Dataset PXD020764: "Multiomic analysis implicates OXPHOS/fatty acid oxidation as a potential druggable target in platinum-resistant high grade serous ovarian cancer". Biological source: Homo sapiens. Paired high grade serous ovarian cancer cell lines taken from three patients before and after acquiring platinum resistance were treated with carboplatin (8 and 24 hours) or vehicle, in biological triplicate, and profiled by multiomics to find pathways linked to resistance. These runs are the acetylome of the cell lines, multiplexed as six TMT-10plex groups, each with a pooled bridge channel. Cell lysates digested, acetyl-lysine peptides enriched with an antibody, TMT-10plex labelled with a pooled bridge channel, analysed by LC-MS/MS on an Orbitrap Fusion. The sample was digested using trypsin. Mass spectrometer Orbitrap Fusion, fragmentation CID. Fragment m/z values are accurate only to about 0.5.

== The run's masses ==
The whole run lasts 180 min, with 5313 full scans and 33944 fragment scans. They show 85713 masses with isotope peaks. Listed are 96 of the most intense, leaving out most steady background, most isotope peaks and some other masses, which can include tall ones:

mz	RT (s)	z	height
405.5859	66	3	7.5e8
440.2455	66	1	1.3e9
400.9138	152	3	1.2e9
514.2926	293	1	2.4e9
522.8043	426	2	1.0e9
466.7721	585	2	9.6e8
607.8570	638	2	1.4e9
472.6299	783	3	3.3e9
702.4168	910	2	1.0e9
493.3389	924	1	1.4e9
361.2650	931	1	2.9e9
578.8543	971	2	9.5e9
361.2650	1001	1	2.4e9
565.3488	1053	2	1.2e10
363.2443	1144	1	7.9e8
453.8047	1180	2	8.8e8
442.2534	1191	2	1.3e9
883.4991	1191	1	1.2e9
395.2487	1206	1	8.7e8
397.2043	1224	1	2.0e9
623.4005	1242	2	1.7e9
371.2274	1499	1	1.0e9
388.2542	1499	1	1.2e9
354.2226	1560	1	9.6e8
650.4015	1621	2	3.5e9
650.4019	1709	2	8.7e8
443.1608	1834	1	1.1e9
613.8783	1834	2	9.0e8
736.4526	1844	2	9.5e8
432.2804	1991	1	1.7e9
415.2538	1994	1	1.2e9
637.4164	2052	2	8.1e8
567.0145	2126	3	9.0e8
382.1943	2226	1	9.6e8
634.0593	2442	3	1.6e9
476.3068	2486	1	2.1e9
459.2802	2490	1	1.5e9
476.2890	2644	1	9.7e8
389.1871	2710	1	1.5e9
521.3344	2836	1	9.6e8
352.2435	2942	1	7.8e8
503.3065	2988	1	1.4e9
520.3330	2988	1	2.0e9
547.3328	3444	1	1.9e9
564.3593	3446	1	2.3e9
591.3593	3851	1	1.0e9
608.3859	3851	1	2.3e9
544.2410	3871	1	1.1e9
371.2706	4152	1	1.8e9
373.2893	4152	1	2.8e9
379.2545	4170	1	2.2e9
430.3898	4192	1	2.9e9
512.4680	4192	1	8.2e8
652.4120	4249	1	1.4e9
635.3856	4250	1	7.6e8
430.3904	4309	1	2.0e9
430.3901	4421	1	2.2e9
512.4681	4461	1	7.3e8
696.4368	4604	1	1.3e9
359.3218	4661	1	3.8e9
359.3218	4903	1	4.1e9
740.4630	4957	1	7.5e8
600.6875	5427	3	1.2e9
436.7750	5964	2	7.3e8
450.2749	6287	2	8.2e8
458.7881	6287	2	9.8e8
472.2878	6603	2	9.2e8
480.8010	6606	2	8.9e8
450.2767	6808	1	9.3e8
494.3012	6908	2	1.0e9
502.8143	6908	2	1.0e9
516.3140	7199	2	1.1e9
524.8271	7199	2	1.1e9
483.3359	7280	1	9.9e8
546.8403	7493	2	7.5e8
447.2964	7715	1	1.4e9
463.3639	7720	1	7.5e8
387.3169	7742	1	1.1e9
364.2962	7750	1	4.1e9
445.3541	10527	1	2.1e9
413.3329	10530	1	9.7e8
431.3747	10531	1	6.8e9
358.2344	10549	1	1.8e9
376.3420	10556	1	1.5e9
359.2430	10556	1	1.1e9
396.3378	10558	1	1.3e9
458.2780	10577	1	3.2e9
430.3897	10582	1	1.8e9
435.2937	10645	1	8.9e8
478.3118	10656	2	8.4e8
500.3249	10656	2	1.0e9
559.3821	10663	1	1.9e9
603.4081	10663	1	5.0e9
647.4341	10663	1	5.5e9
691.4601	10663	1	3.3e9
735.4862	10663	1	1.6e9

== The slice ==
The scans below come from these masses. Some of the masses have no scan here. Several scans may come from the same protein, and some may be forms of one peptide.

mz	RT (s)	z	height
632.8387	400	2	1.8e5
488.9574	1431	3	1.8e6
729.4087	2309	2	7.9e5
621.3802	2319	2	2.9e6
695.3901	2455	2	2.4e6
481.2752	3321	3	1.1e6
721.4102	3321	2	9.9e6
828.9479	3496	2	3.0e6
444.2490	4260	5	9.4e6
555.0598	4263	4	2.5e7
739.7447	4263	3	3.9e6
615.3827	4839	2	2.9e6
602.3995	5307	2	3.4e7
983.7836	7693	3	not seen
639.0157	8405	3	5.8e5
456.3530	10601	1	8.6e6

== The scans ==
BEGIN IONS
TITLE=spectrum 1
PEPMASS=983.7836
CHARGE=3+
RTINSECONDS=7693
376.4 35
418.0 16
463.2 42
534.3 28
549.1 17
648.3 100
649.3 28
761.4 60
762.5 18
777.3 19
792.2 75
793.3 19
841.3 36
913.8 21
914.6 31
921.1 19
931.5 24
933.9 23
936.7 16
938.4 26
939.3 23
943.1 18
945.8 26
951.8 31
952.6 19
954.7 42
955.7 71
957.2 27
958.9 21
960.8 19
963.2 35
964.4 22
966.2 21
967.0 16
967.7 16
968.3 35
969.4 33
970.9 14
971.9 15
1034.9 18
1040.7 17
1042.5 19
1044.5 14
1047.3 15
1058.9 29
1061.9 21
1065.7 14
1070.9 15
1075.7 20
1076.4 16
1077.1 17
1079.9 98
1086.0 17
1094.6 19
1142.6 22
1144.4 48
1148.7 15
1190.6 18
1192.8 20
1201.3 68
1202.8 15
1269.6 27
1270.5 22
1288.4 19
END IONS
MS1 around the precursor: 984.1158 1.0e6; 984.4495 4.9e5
Fragment matches: y1 +K[+229.1629] (376.4), y2 +S (463.2), y3 +A (534.3), y4 +N (648.3), y5 +I (761.4), y6 +K[+42.0106] (931.5), y8 +GS (1075.7), y13^2 (841.3), y15^2 +NI (954.7), y17^2 +YS (1079.9), y18^2 +E (1144.4), y19^2 +N (1201.3), b3 +[+42.0106]-MED (418.0), b4 +M (549.1), b6 +NE (792.2), b10 (1269.6), b18-H2O^2 (1086.0), b19-H2O^2 (1142.6), y4 13C (649.3), y5 13C (762.5), b6 13C (793.3), b10 13C (1270.5)
Match: [+42.0106]-MEDMNEYSNIEEFAEGSK[+42.0106]INASK[+229.1629]
Est. probability: 99%
Alternative assignments: none found

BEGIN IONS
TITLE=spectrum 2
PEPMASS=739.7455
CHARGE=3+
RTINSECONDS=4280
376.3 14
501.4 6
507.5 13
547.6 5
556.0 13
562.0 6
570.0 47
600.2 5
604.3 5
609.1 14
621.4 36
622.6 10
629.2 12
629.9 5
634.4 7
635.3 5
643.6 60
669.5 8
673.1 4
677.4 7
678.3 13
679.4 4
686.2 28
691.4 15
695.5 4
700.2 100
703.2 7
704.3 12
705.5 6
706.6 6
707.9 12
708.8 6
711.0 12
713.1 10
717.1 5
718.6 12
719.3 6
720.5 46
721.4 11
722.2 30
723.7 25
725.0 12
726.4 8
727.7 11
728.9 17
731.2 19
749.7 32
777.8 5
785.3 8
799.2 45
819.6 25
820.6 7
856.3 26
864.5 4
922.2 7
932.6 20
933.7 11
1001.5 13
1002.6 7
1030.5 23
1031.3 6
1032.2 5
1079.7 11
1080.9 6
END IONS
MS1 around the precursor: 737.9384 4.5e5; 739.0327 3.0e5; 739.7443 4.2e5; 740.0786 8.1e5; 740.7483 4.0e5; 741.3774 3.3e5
Fragment matches: y1 +K[+229.1629] (376.3), y2 +M (507.5), y3 +N (621.4), y4 +V (720.5), y5 +V (819.6), y6 +L (932.6), y7 +F (1079.7), y9^2 +HH (677.4), b3 +[+229.1629]-YRE (678.3), b4 +W (864.5), b5 +H (1001.5), b5^2 (501.4), b6^2 +H (570.0), b7^2 +F (643.6), b8^2 +L (700.2), b9^2 +V (749.7), b10^2 +V (799.2), b11^2 +N (856.3), y3-NH3 (604.3), b7-H2O^2 (634.4), y8^2 or y12^3 (609.1), b3 13C (679.4), y4 13C (721.4), y5 13C (820.6), y6 13C (933.7), b5 13C (1002.6), y7 13C (1080.9)
Match: [+229.1629]-YREWHHFLVVNMK[+229.1629]
Est. probability: 99%
Alternative assignments: none found

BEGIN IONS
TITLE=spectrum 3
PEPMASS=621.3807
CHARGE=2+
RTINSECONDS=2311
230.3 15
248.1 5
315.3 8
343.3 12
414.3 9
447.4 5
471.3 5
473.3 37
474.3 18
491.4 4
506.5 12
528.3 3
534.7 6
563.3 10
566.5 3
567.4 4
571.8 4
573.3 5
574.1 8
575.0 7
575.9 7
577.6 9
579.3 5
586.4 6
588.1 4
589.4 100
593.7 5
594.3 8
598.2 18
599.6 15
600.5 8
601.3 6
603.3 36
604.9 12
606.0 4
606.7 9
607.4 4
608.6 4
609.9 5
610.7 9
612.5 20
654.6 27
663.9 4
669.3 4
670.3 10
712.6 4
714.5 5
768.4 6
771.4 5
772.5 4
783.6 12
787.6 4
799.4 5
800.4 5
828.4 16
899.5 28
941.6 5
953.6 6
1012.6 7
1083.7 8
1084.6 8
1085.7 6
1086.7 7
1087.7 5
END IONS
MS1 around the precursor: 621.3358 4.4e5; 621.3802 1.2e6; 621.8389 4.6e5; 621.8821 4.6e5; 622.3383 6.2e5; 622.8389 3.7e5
Fragment matches: y7 (714.5), y8 +G (771.4), y9 +G (828.4), y10 +A (899.5), b1 +[+229.1629]-L (343.3), b2 +A (414.3), b3 +G (471.3), b4 +G (528.3), b6 +AA (670.3), b7 +I (783.6), b8 +K[+42.0106] (953.6), a1 (315.3), precursor-H2O^2 (612.5)
Match: [+229.1629]-LAGGAAIK[+42.0106]GGR
Est. probability: 99%
Alternative assignments: none found

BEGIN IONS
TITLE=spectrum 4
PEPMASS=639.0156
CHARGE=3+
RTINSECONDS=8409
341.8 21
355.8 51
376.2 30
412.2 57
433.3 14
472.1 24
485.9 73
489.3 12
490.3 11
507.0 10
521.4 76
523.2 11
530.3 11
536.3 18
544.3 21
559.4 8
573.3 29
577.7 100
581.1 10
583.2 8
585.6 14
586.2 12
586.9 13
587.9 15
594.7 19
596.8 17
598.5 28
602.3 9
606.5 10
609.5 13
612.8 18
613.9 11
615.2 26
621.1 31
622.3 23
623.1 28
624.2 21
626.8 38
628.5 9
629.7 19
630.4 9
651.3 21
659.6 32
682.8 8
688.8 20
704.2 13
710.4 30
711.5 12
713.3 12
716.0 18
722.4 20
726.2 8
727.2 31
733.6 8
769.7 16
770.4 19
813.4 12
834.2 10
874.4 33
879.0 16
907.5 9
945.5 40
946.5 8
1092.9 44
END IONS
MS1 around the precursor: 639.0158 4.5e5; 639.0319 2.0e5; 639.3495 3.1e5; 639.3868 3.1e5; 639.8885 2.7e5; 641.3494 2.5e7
Fragment matches: y5 (727.2), y6 +F (874.4), y7 +A (945.5), y11^2 (722.4), b3 +[+229.1629]-IET (573.3), b4 +H (710.4), b4^2 (355.8), b5^2 +L (412.2), b6^2 +F (485.9), b7^2 +A (521.4), b9^2 +FE (659.6), b10^2 +I (716.0), b4 13C (711.5), y7 13C (946.5)
Match: [+229.1629]-IETHLFAFEIYFR
Est. probability: 99%
Alternative assignments: none found

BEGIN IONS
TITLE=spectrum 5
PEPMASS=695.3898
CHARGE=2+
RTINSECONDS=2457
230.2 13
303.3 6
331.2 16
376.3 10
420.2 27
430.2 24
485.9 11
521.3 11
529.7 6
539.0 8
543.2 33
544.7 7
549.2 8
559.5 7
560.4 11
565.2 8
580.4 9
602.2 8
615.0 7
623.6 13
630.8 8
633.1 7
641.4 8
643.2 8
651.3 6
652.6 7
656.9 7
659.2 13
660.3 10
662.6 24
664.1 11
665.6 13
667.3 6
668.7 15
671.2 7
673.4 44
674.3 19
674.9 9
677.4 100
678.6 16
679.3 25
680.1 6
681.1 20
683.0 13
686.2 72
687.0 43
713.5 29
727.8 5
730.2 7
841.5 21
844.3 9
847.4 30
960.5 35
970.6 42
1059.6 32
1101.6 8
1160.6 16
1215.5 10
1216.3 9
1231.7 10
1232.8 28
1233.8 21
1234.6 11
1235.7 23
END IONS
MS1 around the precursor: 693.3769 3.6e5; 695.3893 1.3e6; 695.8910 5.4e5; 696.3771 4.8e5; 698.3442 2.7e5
Fragment matches: y3 +MNR (420.2), y4 +E (549.2), y5 +Q (677.4), y6 +K[+42.0106] (847.4), y7 +L (960.5), y8 +V (1059.6), b1 +[+229.1629]-T (331.2), b2 +V (430.2), b3 +L (543.2), b4 +K[+42.0106] (713.5), b5 +Q (841.5), b6 +E (970.6), b6^2 (485.9), b7 +M (1101.6), b8 +N (1215.5), a1 (303.3), precursor-H2O^2 (686.2), b8 13C (1216.3)
Match: [+229.1629]-TVLK[+42.0106]QEMNR
Est. probability: 99%
Alternative assignments: none found

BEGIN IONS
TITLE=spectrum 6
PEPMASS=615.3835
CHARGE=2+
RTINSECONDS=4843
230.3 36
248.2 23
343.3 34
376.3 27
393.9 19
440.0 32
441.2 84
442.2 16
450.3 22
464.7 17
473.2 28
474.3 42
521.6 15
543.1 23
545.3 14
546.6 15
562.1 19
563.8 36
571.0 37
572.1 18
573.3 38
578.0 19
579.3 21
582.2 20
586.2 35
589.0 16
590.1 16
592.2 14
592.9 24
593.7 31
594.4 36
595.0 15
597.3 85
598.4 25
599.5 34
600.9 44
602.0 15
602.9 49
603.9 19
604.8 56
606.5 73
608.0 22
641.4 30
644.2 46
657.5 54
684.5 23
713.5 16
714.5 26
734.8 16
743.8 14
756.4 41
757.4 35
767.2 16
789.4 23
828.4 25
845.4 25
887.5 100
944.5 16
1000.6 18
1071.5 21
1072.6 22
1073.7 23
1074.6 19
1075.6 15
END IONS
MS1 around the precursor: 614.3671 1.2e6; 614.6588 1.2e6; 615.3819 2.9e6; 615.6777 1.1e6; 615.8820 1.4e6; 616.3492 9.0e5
Fragment matches: y4 (473.2), y5 +L (586.2), y6 +A (657.5), y7 +V (756.4), y8 +M (887.5), b1 +[+229.1629]-L (343.3), b2 +M (474.3), b3 +V (573.3), b4 +A (644.2), b6 +LA (828.4), a3 (545.3), precursor-H2O^2 (606.5)
Match: [+229.1629]-LMVALAK[+42.0106]GR
Est. probability: 99%
Alternative assignments: none found

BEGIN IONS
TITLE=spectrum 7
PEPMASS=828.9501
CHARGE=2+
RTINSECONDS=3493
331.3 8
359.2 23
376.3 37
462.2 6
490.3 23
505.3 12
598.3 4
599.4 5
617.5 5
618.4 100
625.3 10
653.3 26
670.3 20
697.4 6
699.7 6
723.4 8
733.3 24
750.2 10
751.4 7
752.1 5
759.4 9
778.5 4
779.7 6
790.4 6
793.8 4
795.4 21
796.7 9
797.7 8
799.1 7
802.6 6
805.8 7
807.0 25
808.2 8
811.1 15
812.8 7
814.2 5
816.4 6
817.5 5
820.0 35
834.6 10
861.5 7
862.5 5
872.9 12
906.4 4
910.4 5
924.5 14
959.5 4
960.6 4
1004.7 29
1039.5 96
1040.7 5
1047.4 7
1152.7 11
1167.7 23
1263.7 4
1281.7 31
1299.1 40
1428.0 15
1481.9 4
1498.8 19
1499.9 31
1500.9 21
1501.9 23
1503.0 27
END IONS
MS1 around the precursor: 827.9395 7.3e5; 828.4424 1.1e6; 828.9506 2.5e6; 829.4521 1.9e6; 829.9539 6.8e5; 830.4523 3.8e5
Fragment matches: y1 +K[+229.1629] (376.3), y2 +E (505.3), y3 +L (618.4), y4 +D (733.3), y5 +T (834.6), y6 +K[+42.0106] (1004.7), y7 +Y (1167.7), b1 +[+229.1629]-E (359.2), b2 +M (490.3), b3 +Y (653.3), b5 +K[+42.0106]T (924.5), b6 +D (1039.5), b7 +L (1152.7), b8 +E (1281.7), b8-H2O (1263.7), a1 (331.3), a2 (462.2), a3 (625.3), a4 (795.4), precursor-H2O^2 (820.0), b6 13C (1040.7)
Match: [+229.1629]-EMYK[+42.0106]TDLEK[+229.1629]
Est. probability: 99%
Alternative assignments: none found

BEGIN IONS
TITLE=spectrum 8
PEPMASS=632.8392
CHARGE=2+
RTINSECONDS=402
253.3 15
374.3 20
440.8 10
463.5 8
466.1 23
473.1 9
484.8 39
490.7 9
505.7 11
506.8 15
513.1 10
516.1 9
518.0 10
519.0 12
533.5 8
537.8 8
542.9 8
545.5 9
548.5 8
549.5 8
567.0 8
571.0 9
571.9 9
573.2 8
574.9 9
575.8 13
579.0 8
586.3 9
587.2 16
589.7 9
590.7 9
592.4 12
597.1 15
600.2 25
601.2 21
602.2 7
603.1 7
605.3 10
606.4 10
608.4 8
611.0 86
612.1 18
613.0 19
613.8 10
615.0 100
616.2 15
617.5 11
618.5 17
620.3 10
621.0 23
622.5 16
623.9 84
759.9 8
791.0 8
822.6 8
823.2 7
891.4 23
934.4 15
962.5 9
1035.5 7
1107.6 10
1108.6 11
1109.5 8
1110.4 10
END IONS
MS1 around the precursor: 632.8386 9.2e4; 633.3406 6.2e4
Fragment matches: y4 (374.3), y9 (934.4), b6 (891.4), b7 +A (962.5), y6-NH3 (573.2), precursor-H2O^2 (623.9)
Match: [+229.1629]-TSSK[+42.0106]SEAGAR
Est. probability: 85%
Alternative assignments: [+229.1629]-STTRSEAQR 10%

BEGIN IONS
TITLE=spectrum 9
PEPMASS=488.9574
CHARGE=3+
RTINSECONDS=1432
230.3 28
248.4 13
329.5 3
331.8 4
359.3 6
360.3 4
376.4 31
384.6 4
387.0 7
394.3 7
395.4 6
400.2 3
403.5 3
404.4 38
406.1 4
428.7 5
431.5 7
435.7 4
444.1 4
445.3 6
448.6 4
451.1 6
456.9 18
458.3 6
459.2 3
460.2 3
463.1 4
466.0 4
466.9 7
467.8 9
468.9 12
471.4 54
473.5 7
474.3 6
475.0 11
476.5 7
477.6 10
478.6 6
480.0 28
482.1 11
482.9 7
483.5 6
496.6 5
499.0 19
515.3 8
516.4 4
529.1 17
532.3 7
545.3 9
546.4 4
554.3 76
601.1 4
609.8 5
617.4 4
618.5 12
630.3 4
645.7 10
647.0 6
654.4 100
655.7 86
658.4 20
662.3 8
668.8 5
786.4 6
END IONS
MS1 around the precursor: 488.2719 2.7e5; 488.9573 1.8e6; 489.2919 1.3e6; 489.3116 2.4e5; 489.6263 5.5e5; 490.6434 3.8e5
Fragment matches: y1 +K[+229.1629] (376.4), y2 +R (532.3), y4^2 +QF (404.4), y5^2 +E (468.9), y6^2 +K[+42.0106] (554.3), b2 +[+229.1629]-EK[+42.0106] (529.1), b3 +E (658.4), b4 +Q (786.4), y2-NH3 (515.3), a3 (630.3)
Match: [+229.1629]-EK[+42.0106]EQFRK[+229.1629]
Est. probability: 99%
Alternative assignments: none found

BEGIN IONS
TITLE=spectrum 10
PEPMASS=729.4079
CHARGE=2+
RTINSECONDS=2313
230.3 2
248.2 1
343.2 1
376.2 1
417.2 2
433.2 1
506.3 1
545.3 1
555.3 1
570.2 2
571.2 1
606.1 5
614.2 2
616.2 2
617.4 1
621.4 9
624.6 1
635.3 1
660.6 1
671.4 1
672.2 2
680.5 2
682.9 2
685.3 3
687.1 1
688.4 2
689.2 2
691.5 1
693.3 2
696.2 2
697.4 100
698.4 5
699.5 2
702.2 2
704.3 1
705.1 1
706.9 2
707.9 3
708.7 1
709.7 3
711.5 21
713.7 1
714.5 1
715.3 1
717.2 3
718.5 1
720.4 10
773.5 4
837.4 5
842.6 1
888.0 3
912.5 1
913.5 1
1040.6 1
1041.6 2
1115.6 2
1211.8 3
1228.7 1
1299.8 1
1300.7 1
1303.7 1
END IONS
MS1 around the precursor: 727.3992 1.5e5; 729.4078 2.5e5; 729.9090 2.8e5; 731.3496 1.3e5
Fragment matches: b3 +[+229.1629]-LYD (621.4), precursor-H2O^2 (720.4)
Match: [+229.1629]-LYDSM[+15.9949]K[+42.0106]GK[+229.1629]
Est. probability: 90%
Alternative assignments: none found

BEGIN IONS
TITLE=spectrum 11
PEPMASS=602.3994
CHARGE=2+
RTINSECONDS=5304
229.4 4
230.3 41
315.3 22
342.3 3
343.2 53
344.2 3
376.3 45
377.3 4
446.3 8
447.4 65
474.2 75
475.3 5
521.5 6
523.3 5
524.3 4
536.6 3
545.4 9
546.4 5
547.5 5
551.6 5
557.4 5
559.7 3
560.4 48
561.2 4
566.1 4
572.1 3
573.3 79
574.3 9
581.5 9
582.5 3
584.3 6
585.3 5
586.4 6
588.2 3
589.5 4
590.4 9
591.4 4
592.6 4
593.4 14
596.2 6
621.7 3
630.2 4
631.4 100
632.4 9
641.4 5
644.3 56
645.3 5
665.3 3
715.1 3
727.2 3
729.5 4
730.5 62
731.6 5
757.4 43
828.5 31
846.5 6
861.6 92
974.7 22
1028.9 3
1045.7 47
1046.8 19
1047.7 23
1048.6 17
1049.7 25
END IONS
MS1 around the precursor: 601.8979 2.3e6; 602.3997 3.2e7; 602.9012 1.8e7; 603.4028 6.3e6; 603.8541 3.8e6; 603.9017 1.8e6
Against scan 6, this peptide measures about 25.97 Da lighter. Shared peaks include scan 6's b1, b2, b3, b4 and b6. Shifted by that mass: that scan's y4 to 447.4 (y2 here), y5 to 560.4 (y3 here), y6 to 631.4 (y4 here), y7 to 730.5 (y5 here), y8 to 861.6 (y6 here).
Fragment matches: y1 +K[+229.1629] (376.3), y2 +A (447.4), y3 +L (560.4), y4 +A (631.4), y5 +V (730.5), y6 +M (861.6), b1 +[+229.1629]-L (343.2), b2 +M (474.2), b3 +V (573.3), b4 +A (644.3), b5 +L (757.4), b6 +A (828.5), a1 (315.3), a2 (446.3), a3 (545.4), a5 (729.5), precursor-H2O^2 (593.4), y1 13C (377.3), b2 13C (475.3), b3 13C (574.3), y4 13C (632.4), b4 13C (645.3), y5 13C (731.6)
Match: [+229.1629]-LMVALAK[+229.1629]
Est. probability: 99%
Alternative assignments: none found

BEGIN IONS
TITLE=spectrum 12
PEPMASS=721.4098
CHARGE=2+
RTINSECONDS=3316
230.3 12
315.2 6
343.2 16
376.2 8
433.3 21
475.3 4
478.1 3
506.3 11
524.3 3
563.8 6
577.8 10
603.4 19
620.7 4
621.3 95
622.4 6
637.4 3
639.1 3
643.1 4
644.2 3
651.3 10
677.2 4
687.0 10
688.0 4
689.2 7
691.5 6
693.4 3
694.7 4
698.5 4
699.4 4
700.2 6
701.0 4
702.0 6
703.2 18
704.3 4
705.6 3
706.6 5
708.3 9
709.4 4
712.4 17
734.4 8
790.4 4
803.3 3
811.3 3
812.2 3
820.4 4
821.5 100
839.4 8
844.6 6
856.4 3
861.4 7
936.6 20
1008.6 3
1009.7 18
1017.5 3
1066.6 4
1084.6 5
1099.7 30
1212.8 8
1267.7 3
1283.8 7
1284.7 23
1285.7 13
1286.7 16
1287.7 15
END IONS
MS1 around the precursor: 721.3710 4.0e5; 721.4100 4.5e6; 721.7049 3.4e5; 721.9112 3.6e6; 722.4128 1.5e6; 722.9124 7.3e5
Fragment matches: y1 +K[+229.1629] (376.2), y2 +G (433.3), y3 +K[+42.0106] (603.4), y4 +M (734.4), y5 +S (821.5), y6 +D (936.6), y7 +Y (1099.7), b1 +[+229.1629]-L (343.2), b2 +Y (506.3), b3 +D (621.3), b4 +S (708.3), b5 +M (839.4), b6 +K[+42.0106] (1009.7), b7 +G (1066.6), y5-H2O (803.3), a1 (315.2), precursor-H2O^2 (712.4), b3 13C (622.4), b4 13C (709.4)
Match: [+229.1629]-LYDSMK[+42.0106]GK[+229.1629]
Est. probability: 99%
Alternative assignments: none found

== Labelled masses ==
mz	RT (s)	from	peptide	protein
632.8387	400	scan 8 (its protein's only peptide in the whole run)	[+229.1629]-TSSK[+42.0106]SEAGAR	MEPCE (rests on one peptide)
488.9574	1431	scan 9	[+229.1629]-EK[+42.0106]EQFRK[+229.1629]	HNRNPA2B1
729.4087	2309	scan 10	[+229.1629]-LYDSM[+15.9949]K[+42.0106]GK[+229.1629]	ANXA2 (or a close relative)
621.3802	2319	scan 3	[+229.1629]-LAGGAAIK[+42.0106]GGR	HNRNPDL
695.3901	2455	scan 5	[+229.1629]-TVLK[+42.0106]QEMNR	NAA15
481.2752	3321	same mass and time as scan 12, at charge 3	[+229.1629]-LYDSMK[+42.0106]GK[+229.1629]	ANXA2 (or a close relative)
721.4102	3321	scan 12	[+229.1629]-LYDSMK[+42.0106]GK[+229.1629]	ANXA2 (or a close relative)
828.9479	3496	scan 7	[+229.1629]-EMYK[+42.0106]TDLEK[+229.1629]	ANXA2 (or a close relative)
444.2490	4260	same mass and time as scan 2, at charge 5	[+229.1629]-YREWHHFLVVNMK[+229.1629]	PEBP1
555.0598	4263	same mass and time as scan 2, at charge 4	[+229.1629]-YREWHHFLVVNMK[+229.1629]	PEBP1
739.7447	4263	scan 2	[+229.1629]-YREWHHFLVVNMK[+229.1629]	PEBP1
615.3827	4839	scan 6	[+229.1629]-LMVALAK[+42.0106]GR	ANXA2 (or a close relative)
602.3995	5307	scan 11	[+229.1629]-LMVALAK[+229.1629]	ANXA2 (or a close relative)
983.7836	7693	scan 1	[+42.0106]-MEDMNEYSNIEEFAEGSK[+42.0106]INASK[+229.1629]	HNRNPDL
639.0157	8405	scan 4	[+229.1629]-IETHLFAFEIYFR	NAA15
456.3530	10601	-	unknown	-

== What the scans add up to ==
- Scans 1 and 3: 2 peptides of Heterogeneous nuclear ribonucleoprotein D-like (HNRNPDL, O14979). These scans cover residues 69-79 and 120-142 of its 420 residues.
- Scans 4 and 5: 2 peptides of N-alpha-acetyltransferase 15, NatA auxiliary subunit (NAA15, Q9BXJ9). These scans cover residues 672-684 and 732-740 of its 866 residues.
- Scans 6, 7, 10, 11 and 12: 4 peptides of Annexin A2 (ANXA2, P07355). These scans cover residues 149-157, 170-178 and 274-281 of its 339 residues. Each could also come from a close relative.